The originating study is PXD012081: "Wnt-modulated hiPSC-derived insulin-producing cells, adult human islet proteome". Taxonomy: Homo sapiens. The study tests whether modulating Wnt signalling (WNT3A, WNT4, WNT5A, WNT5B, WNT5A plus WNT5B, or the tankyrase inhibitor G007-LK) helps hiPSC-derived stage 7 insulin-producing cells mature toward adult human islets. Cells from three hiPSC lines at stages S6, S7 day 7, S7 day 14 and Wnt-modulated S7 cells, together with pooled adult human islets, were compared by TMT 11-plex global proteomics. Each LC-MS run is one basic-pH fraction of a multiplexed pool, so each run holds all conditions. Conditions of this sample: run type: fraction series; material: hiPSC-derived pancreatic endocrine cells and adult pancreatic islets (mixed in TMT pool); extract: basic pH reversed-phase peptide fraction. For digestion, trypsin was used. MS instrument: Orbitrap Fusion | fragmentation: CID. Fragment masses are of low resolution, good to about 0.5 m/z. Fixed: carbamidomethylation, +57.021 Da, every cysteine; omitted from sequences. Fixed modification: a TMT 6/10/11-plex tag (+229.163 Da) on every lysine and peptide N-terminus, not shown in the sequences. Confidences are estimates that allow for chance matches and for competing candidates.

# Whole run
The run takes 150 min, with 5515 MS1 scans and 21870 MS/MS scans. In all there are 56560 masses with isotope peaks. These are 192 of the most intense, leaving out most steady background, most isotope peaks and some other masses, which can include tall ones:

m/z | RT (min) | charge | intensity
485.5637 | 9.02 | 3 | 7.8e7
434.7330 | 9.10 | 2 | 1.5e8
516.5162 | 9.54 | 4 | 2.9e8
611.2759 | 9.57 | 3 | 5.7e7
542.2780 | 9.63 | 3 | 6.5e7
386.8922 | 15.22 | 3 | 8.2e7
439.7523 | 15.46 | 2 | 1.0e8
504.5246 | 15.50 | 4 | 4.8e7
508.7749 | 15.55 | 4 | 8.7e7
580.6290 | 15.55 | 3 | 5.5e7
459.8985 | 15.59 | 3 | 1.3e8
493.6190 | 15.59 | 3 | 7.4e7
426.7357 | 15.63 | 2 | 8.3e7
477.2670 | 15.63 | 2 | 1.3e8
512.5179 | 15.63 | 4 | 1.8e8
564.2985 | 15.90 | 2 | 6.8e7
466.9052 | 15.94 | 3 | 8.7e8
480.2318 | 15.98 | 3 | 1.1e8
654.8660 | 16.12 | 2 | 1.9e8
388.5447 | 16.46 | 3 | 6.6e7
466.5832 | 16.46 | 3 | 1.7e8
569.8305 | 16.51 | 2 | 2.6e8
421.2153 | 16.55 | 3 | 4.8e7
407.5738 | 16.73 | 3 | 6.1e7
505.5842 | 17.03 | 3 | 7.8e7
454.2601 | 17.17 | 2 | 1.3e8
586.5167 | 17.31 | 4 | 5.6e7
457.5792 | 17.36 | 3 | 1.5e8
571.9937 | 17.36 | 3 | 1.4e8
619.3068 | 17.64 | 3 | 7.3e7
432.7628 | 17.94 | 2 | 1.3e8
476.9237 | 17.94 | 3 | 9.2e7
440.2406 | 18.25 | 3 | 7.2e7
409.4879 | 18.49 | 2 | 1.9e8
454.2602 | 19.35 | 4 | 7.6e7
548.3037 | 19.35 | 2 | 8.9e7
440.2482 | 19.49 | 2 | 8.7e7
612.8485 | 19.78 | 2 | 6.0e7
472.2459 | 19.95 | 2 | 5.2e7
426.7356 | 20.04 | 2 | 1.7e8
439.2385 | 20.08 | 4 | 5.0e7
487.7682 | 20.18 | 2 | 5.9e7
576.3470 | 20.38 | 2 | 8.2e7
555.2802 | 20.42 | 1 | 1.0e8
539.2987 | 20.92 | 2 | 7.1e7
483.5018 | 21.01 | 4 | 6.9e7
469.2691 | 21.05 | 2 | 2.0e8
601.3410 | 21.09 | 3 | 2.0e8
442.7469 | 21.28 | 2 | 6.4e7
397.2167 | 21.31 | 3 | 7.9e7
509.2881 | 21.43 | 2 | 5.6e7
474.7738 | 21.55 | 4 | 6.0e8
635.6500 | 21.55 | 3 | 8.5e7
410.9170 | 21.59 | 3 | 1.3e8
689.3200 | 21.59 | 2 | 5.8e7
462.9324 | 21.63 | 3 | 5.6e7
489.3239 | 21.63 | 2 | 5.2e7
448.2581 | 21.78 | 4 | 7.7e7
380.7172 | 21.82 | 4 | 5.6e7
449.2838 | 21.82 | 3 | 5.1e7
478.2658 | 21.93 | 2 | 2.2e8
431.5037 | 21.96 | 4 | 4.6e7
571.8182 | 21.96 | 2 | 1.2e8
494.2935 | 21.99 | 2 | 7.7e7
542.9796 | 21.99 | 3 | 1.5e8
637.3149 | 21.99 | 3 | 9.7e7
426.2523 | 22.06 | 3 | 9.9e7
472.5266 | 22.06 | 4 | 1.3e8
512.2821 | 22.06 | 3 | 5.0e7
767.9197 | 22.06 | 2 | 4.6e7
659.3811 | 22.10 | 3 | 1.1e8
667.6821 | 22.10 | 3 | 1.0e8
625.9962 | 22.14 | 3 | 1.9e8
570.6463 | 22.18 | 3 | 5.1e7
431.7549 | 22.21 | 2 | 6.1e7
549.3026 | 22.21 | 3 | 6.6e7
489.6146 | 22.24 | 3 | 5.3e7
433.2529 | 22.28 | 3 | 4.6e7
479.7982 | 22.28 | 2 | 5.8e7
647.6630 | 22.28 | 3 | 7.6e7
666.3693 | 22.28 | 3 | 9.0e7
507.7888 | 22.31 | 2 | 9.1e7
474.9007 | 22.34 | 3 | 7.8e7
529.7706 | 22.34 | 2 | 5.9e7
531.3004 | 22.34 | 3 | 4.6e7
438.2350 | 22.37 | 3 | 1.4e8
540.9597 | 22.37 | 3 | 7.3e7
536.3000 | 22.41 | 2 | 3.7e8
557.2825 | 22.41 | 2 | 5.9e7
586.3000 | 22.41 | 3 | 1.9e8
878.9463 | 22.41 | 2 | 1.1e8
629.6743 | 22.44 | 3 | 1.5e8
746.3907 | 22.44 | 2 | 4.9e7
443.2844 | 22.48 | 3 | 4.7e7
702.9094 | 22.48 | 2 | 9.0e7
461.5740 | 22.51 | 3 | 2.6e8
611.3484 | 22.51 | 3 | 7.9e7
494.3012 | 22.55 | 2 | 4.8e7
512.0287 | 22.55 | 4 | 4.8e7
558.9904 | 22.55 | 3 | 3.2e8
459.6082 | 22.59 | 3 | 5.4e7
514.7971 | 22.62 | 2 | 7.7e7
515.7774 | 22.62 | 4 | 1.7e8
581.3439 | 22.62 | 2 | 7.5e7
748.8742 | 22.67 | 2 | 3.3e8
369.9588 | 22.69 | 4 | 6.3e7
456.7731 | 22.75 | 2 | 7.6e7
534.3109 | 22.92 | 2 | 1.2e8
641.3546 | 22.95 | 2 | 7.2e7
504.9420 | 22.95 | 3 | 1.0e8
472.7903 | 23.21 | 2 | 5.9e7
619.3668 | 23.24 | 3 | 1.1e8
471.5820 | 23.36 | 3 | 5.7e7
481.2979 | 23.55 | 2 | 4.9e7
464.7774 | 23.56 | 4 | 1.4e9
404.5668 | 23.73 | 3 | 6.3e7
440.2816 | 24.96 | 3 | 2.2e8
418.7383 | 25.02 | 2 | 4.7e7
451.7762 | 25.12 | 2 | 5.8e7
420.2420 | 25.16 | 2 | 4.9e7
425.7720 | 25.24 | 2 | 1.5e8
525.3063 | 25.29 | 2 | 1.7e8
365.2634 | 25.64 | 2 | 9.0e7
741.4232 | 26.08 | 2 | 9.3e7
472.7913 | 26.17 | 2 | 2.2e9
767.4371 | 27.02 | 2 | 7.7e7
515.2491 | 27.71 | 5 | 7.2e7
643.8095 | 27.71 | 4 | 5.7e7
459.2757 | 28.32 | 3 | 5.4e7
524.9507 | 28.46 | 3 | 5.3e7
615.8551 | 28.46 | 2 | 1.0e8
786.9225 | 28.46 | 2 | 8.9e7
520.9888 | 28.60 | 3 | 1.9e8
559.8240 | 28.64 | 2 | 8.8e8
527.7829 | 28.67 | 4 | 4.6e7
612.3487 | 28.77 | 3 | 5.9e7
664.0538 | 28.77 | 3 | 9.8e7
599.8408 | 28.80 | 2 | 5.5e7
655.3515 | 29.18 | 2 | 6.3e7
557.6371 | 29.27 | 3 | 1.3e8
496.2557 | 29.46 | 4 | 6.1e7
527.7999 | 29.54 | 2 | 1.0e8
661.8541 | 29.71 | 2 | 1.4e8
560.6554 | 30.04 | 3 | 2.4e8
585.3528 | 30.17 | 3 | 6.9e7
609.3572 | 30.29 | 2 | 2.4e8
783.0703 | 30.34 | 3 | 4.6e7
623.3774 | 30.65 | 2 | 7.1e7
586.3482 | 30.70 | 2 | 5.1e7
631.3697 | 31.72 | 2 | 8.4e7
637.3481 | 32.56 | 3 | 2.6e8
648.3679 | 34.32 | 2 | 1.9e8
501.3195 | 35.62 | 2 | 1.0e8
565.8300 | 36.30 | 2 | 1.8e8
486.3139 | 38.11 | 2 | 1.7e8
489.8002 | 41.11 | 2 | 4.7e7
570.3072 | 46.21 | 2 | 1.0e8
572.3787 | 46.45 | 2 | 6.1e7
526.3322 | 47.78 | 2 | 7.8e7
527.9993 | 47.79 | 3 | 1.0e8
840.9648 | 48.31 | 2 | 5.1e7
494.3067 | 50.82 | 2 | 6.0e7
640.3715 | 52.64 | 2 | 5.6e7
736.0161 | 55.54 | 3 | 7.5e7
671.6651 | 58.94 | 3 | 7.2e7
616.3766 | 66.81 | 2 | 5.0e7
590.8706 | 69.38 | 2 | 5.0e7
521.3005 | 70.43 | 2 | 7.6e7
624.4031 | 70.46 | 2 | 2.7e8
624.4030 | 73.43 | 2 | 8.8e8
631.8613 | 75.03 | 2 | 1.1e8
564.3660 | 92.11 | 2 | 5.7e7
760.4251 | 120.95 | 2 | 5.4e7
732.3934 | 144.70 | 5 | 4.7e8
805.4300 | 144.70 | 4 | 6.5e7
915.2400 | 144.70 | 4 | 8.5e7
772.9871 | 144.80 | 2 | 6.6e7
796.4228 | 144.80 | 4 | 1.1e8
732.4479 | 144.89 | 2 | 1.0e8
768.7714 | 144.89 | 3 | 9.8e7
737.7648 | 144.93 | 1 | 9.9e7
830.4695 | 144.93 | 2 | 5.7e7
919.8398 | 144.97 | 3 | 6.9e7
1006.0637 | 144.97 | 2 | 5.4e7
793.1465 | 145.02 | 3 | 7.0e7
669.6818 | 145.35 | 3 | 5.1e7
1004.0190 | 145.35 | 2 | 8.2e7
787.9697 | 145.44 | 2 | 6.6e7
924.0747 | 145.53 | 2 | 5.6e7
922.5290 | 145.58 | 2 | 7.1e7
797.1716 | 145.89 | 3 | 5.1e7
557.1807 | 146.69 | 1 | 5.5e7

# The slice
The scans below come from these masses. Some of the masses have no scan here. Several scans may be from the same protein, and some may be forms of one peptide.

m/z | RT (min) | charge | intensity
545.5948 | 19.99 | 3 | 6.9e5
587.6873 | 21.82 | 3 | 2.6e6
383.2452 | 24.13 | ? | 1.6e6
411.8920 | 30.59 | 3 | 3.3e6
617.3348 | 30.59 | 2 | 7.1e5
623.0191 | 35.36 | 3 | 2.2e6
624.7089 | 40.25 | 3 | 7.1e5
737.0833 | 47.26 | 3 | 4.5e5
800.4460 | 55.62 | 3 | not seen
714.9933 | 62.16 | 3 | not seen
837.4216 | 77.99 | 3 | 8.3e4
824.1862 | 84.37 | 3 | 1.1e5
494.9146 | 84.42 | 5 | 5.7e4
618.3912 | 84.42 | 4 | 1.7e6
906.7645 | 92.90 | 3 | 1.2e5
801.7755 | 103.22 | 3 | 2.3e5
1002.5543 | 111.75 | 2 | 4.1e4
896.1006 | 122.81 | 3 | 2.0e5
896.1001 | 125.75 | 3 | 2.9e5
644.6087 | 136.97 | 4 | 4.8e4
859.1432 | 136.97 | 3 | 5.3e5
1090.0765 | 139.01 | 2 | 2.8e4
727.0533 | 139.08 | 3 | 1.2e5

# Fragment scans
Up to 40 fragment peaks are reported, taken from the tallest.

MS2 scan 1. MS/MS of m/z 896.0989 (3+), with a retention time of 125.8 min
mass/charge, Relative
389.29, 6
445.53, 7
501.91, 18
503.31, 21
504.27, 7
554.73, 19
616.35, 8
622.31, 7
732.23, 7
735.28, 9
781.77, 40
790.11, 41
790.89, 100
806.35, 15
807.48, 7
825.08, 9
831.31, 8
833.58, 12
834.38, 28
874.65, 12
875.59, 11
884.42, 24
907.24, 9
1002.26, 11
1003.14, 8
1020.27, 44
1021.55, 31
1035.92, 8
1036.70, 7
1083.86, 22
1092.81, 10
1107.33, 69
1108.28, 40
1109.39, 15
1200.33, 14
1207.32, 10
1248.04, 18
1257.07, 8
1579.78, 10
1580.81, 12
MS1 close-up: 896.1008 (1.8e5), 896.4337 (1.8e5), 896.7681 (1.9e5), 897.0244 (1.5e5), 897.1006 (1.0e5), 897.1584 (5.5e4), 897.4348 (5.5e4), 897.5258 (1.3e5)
Hits:
1) TCMIATISPGM[+15.9949]ASCENTLNTLR (99%)
From: Kinesin-like protein KIF2A (KIF2A, O00139)
What each peak is: y3 (389.29), y4 (503.31), y5 (616.35), y7 (831.31), y10 (1207.32), y14 (1579.78), y14^2 (790.11), y15^2 (834.38), b3 (622.31), b4 (735.28), b5 (806.35), b6 (907.24), b7 (1020.27), b8 (1107.33), b17^2 (1035.92), b18^2 (1092.81), b20^2 (1200.33), b21^2 (1257.07), b7-18 (1002.26), y14-17^2 or y14-18^2 (781.77), y15-18^2 or y15-17^2 (825.08), b18-18^2 or b18-17^2 (1083.86), b21-18^2 or b21-17^2 (1248.04), y4+i (504.27), b5+i (807.48), b7-18+i (1003.14), b8+i (1108.28)

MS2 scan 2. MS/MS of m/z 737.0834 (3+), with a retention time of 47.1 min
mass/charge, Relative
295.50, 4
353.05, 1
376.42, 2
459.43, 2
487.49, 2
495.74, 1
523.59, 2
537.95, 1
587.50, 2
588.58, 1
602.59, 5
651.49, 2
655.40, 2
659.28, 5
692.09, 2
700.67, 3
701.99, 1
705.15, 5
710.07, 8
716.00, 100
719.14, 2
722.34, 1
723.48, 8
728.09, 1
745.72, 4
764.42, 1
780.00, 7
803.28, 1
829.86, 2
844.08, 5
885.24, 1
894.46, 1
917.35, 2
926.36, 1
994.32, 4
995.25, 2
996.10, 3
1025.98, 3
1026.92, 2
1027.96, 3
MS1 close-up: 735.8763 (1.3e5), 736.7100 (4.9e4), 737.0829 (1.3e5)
Hits:
1) QEKETELELQM[+15.9949]K (99%)
From: WD repeat-containing protein 75 (WDR75, Q8IWA0)
What each peak is: b6^2 (602.59), b7^2 (659.28), b8^2 (723.48), b9^2 (780.00), b10^2 (844.08), a2 (459.43)

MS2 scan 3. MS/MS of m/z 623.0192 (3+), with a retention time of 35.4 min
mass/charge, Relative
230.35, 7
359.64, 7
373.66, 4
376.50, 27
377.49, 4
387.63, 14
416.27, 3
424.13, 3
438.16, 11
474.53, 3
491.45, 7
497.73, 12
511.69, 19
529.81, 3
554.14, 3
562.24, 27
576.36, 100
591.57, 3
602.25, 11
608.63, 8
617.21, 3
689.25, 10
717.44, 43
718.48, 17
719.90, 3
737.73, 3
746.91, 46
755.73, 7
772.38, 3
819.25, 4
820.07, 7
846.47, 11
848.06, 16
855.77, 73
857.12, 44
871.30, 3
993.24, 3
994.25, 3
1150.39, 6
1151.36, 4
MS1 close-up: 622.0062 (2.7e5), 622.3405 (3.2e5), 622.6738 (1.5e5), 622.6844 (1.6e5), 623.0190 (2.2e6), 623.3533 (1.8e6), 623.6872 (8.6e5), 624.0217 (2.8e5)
Hits:
1) GKETFEPEDK (99%)
From: DNA-directed RNA polymerase I subunit RPA34 (POLR1G, O15446)
What each peak is: y1 (376.50), y2 (491.45), y4 (717.44), y5 (846.47), y6^2 (497.73), b3^2 (387.63), b4^2 (438.16), b5^2 (511.69), b8^2 (689.25), y3-18 (602.25), parent-18^3 (617.21), y1+i (377.49), y4+i (718.48)

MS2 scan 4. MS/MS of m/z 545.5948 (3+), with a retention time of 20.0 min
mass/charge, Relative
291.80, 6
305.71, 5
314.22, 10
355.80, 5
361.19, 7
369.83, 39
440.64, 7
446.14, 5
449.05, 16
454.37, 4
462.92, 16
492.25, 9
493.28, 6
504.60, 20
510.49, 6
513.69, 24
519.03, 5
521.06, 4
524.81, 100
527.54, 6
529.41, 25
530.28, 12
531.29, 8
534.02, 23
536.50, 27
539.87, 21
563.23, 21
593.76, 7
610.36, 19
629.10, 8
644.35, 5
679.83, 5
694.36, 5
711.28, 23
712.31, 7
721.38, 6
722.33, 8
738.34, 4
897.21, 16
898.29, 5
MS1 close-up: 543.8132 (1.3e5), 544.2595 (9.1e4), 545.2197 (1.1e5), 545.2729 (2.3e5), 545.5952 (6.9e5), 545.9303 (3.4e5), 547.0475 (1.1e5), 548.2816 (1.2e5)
Hits:
1) ENHQWYVCNR (90%)
From: Protein-L-histidine N-pros-methyltransferase (METTL9, Q9H1A3)
What each peak is: y3 (449.05), y5 (711.28), y6 (897.21), y7^2 (513.69), b3 (610.36), b3^2 (305.71), b4 (738.34), b4^2 (369.83), b5^2 (462.92), b7^2 (593.76), parent-18^3 (539.87), y5+i (712.31), y6+i (898.29)

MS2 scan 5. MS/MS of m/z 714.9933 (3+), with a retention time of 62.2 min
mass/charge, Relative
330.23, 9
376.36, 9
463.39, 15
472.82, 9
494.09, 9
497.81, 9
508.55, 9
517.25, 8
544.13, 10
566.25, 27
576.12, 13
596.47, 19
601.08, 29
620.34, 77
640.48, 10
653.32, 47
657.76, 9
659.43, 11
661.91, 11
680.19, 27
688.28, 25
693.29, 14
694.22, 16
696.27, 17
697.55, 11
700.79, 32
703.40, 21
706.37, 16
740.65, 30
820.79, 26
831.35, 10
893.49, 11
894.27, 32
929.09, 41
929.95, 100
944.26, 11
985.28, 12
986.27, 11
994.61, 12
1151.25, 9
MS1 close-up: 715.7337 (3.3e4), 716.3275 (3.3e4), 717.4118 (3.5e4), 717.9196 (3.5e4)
Hits: unidentified

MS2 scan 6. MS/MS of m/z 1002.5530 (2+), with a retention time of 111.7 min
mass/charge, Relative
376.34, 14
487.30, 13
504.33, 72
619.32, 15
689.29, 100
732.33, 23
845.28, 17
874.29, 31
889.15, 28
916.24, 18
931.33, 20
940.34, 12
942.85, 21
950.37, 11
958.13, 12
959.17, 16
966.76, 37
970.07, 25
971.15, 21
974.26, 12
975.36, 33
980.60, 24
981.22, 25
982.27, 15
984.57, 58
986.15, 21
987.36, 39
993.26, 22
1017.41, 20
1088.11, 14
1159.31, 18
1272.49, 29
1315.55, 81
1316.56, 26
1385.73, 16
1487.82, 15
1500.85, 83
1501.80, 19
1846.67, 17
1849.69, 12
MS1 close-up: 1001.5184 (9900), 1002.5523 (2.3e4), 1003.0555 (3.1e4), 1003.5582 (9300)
Hits:
1) GTEGDGQITAILDQK (99%)
From: Isoform 2 of Protein RUFY3 (RUFY3, Q7L099-2) (or a close relative)
What each peak is: y1 (376.34), y2 (504.33), y3 (619.32), y4 (732.33), y5 (845.28), y6 (916.24), y7 (1017.41), y10 (1315.55), y12 (1487.82), b5 (689.29), b7 (874.29), b8 (987.36), b10 (1159.31), b11 (1272.49), b12 (1385.73), b13 (1500.85), y2-17 (487.30), parent-18^2 (993.26), y10+i (1316.56), b13+i (1501.80)

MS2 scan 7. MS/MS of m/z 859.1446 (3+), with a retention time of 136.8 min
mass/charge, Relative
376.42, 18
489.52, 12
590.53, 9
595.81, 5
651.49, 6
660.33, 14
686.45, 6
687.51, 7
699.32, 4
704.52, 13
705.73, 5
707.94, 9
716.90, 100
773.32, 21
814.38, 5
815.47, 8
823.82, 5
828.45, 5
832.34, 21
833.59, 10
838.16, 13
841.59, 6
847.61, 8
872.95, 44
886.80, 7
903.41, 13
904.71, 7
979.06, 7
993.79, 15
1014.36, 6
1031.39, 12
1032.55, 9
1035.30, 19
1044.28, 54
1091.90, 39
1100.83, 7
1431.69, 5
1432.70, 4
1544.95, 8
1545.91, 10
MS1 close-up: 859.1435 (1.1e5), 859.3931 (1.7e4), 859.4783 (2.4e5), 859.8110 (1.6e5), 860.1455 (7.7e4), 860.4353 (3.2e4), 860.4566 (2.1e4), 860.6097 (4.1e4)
Hits:
1) LELNSM[+15.9949]QEQLIQAQNTLK (99%)
From: Early endosome antigen 1 (EEA1, Q15075)
What each peak is: y1 (376.42), y2 (489.52), y3 (590.53), y4 (704.52), y5 (832.34), y6 (903.41), y7 (1031.39), b4 (699.32), b10 (1431.69), b11 (1544.95), b11^2 (773.32), b13^2 (872.95), b15^2 (993.79), b16^2 (1044.28), b17^2 (1100.83), y4-18 (686.45), y4-17 (687.51), y5-17 (815.47), b16-18^2 (1035.30), b17-18^2 (1091.90), y7+i (1032.55), b10+i (1432.70), b11+i (1545.91)

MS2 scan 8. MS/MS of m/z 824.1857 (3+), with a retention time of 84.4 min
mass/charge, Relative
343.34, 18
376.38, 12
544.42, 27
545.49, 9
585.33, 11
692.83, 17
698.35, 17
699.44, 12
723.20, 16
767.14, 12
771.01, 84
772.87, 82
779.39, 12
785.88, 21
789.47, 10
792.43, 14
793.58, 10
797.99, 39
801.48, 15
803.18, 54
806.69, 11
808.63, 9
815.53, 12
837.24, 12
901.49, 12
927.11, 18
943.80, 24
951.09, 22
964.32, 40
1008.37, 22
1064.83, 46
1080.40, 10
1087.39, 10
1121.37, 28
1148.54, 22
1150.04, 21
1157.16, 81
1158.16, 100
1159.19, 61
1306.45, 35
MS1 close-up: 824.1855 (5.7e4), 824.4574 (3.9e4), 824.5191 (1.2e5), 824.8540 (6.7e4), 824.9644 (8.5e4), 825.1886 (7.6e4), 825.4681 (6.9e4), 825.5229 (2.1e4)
Hits:
1) ILENVEVKGEKPAK (99%)
From: Peptidyl-prolyl cis-trans isomerase D (PPID, Q08752)
What each peak is: y1 (376.38), y3 (544.42), y4 (901.49), y7^2 (723.20), y8^2 (772.87), y9^2 (837.24), y11^2 (943.80), y12^2 (1008.37), y13^2 (1064.83), b1 (343.34), b3 (585.33), b8^2 (692.83), b10^2 (785.88), b11^2 (964.32), y3+i (545.49)

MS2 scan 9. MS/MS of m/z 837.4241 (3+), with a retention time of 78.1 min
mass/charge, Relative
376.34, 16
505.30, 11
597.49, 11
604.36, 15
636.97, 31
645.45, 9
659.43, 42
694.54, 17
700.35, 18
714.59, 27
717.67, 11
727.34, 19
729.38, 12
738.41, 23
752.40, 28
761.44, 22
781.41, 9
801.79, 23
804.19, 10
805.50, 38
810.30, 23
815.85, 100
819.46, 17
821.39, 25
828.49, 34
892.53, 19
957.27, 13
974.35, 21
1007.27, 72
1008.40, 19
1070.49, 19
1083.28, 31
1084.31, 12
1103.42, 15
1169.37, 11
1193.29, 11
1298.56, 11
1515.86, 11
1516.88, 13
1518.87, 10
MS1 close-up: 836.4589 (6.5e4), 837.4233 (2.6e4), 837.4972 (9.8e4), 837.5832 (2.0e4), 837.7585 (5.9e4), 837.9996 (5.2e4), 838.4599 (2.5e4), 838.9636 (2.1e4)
Hits:
1) NGNPN[+0.9840]GEGLPHWPEYNQK (60%)
2) N[+0.9840]GNPNGEGLPHWPEYNQK (10%)
3) NGN[+0.9840]PNGEGLPHWPEYNQK (5%)
4) anything else (25%)
The doubt is over which residue is modified.
From: Liver carboxylesterase 1 (CES1, P23141), if the peptide is right
What each peak is (best match): y1 (376.34), y4 (781.41), y6 (1007.27), y7 (1193.29), y7^2 (597.49), y9^2 (714.59), y13^2 (892.53), b5 (727.34), b9 (1083.28), b11^2 (659.43), b12^2 (752.40), y6+i (1008.40), b9+i (1084.31)

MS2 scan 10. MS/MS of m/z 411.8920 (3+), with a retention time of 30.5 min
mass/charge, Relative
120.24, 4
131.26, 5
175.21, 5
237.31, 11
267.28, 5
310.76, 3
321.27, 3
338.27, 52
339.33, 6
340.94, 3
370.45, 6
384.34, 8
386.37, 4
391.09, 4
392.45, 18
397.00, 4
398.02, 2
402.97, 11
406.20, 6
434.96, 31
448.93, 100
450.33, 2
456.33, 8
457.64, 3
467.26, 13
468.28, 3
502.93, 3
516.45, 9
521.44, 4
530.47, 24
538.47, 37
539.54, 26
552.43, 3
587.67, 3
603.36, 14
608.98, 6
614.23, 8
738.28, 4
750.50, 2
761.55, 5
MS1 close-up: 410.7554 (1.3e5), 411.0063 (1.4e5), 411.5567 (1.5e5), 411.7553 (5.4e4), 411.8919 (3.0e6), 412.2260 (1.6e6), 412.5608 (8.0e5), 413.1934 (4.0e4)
Hits:
1) SRFFEYR (99%)
From: Glycine amidinotransferase, mitochondrial (GATM, P50440)
What each peak is: y1 (175.21), y2 (338.27), y3 (467.26), y5 (761.55), b2^2 (237.31), b3^2 (310.76), b4^2 (384.34), b5^2 (448.93), b6^2 (530.47), y2-17 (321.27), b2-17 (456.33), b3-17 (603.36), b4-17 (750.50), imm(F) (120.24), y3+i (468.28)

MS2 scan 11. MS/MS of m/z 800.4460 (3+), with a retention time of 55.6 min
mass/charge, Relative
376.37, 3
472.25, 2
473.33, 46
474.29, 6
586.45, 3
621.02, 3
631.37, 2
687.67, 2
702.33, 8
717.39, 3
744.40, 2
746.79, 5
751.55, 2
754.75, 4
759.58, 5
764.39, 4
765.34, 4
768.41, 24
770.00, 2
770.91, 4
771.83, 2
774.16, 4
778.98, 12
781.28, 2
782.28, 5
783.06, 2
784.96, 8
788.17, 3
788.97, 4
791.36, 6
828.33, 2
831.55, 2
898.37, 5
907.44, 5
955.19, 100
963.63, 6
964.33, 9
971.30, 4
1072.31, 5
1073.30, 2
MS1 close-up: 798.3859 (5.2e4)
Hits:
1) SAATAAPTATPAAQESGTIPK (99%)
From: Alkyldihydroxyacetonephosphate synthase, peroxisomal (AGPS, O00116)
What each peak is: y1 (376.37), y2 (473.33), y3 (586.45), y5 (744.40), y6 (831.55), b5 (631.37), b6 (702.33), b12^2 (621.02), b15^2 (784.96), b18^2 (907.44), b19^2 (964.33), b19-18^2 (955.19), y2+i (474.29)

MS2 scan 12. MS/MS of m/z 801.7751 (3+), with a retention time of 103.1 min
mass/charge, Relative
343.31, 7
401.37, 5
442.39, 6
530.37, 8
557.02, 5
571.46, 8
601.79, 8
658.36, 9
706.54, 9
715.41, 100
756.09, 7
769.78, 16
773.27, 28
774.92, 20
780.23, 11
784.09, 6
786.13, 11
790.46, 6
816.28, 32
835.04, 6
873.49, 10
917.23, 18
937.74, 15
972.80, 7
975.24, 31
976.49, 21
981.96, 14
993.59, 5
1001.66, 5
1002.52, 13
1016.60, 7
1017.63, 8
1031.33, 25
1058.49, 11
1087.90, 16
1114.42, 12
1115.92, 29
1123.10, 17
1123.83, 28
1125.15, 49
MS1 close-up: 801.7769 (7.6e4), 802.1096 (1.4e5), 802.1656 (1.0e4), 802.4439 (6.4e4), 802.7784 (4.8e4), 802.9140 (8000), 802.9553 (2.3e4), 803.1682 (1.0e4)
Hits:
1) LVESDSDINANKEELLR (99%)
From: Neuron navigator 1 (NAV1, Q8NEY1)
What each peak is: y4 (530.37), y6 (1016.60), y10^2 (715.41), y12^2 (816.28), y14^2 (917.23), y15^2 (981.96), y16^2 (1031.33), b1 (343.31), b2 (442.39), b3 (571.46), b5 (773.27), b7 (975.24), b13^2 (937.74), b15^2 (1058.49), b4 or y9^2 (658.36)

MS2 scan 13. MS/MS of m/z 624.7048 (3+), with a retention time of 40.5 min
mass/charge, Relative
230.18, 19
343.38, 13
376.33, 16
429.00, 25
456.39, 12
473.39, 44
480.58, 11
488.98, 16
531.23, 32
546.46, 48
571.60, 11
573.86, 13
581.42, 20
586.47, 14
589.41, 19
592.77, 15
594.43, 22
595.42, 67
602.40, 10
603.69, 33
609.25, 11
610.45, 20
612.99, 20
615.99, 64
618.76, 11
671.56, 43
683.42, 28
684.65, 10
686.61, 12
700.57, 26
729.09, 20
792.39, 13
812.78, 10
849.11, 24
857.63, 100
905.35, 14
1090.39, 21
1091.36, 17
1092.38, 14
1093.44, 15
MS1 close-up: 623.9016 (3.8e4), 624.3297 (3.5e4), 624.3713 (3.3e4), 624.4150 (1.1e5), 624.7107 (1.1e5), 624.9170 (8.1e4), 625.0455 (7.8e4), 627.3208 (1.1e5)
Hits:
1) ADDKATEPLPK (99%)
From: Glycine amidinotransferase, mitochondrial (GATM, P50440)
What each peak is: y1 (376.33), y2 (473.39), y3 (586.47), y4 (683.42), y8^2 (671.56), y9^2 (729.09), b3 (531.23), b7^2 (595.42), b9^2 (700.57), y2-17 (456.39), parent-18^3 (618.76)

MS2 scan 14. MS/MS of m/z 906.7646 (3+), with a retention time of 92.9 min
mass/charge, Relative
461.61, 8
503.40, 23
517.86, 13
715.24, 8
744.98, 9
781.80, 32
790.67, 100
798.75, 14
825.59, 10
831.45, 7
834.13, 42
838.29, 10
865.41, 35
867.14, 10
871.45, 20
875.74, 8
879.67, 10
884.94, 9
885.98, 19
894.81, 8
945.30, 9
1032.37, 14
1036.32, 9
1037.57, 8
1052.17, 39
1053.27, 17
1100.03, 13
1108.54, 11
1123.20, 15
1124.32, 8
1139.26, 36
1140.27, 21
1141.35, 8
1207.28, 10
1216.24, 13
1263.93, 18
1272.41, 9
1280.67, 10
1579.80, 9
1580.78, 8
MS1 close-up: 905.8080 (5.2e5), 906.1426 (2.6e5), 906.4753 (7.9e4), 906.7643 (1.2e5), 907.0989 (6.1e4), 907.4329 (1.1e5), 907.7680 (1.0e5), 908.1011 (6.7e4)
Hits:
1) TCM[+31.9898]IATISPGM[+15.9949]ASCENTLNTLR (20%)
2) TCM[+31.9898]IATISP[+15.9949]GMASCENTLNTLR (20%)
3) anything else (60%)
The doubt is over which residue is modified.
From: Kinesin-like protein KIF2A (KIF2A, O00139), if the peptide is right
What each peak is (best match): y7 (831.45), y10 (1207.28), y15^2 (834.13), b5 (838.29), b8 (1139.26), b14^2 (879.67), b18^2 (1108.54), b20^2 (1216.24), b21^2 (1272.41), y14-17^2 or y14-18^2 (781.80), y14^2 or b13-18^2 (790.67), b7 or b17^2 (1052.17), b8+i (1140.27)

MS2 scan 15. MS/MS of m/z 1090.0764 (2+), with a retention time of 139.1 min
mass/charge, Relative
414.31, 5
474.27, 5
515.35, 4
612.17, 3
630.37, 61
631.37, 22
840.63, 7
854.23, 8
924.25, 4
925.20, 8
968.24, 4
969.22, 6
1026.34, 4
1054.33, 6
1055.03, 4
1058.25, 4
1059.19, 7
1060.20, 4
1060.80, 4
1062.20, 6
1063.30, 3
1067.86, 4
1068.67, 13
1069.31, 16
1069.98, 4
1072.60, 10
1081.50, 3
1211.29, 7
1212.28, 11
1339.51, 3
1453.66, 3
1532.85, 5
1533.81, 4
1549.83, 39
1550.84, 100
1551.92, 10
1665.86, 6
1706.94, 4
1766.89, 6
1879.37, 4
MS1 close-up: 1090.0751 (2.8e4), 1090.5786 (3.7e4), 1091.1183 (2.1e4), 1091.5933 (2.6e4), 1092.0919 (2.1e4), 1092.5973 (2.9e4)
Hits:
1) ALTDPIQGTEYSAESLVR (90%)
From: Mucosa-associated lymphoid tissue lymphoma translocation protein 1 (MALT1, Q9UDY8)
What each peak is: y4 (474.27), y14 (1549.83), b2 (414.31), b3 (515.35), b4 (630.37), b6 (840.63), y14-17 (1532.85), b4+i (631.37), y14-17+i (1533.81)

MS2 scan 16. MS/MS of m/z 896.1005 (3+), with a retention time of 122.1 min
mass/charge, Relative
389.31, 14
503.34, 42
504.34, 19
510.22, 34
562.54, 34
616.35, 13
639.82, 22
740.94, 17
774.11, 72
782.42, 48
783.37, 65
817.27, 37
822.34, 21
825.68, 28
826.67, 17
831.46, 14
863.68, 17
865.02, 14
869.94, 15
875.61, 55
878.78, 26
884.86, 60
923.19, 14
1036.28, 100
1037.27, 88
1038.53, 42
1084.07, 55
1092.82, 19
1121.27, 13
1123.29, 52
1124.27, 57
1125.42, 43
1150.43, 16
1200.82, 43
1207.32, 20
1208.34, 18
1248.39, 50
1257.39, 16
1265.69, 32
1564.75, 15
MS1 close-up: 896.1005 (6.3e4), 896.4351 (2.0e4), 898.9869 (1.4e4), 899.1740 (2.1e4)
The same precursor as scan 1, but 4 min earlier. A modification may sit on another residue here, which would move the fragments between the two sites. Recurring here: that scan's b18^2, y3, y4, y5, y7 and y10.
Hits:
1) TCM[+15.9949]IATISPGMASCENTLNTLR (90%)
From: Kinesin-like protein KIF2A (KIF2A, O00139)
What each peak is: y3 (389.31), y4 (503.34), y5 (616.35), y7 (831.46), y10 (1207.32), y11^2 (639.82), y14^2 (782.42), y15^2 (825.68), b5 (822.34), b6 (923.19), b8 (1123.29), b14^2 (863.68), b18^2 (1092.82), b7 or b17^2 (1036.28), y4+i (504.34), y10+i (1208.34)

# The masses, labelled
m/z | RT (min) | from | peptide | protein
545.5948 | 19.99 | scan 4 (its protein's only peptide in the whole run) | ENHQWYVCNR | METTL9 (rests on one peptide)
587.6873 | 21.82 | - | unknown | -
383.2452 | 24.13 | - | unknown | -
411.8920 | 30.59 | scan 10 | SRFFEYR | GATM
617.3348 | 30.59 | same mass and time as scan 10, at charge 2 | SRFFEYR | GATM
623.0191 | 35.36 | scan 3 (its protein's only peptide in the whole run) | GKETFEPEDK | POLR1G (rests on one peptide)
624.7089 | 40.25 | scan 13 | ADDKATEPLPK | GATM
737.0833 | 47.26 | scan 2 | QEKETELELQM[+15.9949]K | WDR75
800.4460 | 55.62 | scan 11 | SAATAAPTATPAAQESGTIPK | AGPS
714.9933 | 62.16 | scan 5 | unknown | -
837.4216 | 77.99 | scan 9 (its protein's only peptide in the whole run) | NGNPN[+0.9840]GEGLPHWPEYNQK (uncertain) | CES1, if the peptide is right (rests on one peptide)
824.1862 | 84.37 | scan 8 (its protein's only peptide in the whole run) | ILENVEVKGEKPAK | PPID (rests on one peptide)
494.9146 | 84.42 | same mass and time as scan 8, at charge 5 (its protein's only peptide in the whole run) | ILENVEVKGEKPAK | PPID (rests on one peptide)
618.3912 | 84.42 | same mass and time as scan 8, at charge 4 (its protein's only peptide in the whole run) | ILENVEVKGEKPAK | PPID (rests on one peptide)
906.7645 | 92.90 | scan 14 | TCM[+31.9898]IATISPGM[+15.9949]ASCENTLNTLR (only a guess) | KIF2A, if the peptide is right
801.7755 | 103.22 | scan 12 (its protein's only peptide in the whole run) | LVESDSDINANKEELLR | NAV1 (rests on one peptide)
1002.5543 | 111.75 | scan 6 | GTEGDGQITAILDQK | RUFY3 (or a close relative)
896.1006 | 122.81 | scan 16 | TCM[+15.9949]IATISPGMASCENTLNTLR | KIF2A
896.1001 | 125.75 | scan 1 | TCMIATISPGM[+15.9949]ASCENTLNTLR | KIF2A
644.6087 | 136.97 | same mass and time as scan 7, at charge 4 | LELNSM[+15.9949]QEQLIQAQNTLK | EEA1
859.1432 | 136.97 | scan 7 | LELNSM[+15.9949]QEQLIQAQNTLK | EEA1
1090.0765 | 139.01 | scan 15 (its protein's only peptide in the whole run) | ALTDPIQGTEYSAESLVR | MALT1 (rests on one peptide)
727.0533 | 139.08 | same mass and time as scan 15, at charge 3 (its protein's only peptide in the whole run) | ALTDPIQGTEYSAESLVR | MALT1 (rests on one peptide)

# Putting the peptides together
- Scans 10 and 13: 2 peptides of Glycine amidinotransferase, mitochondrial (GATM, P50440). These scans cover residues 52-62 and 188-194 of its 423 residues.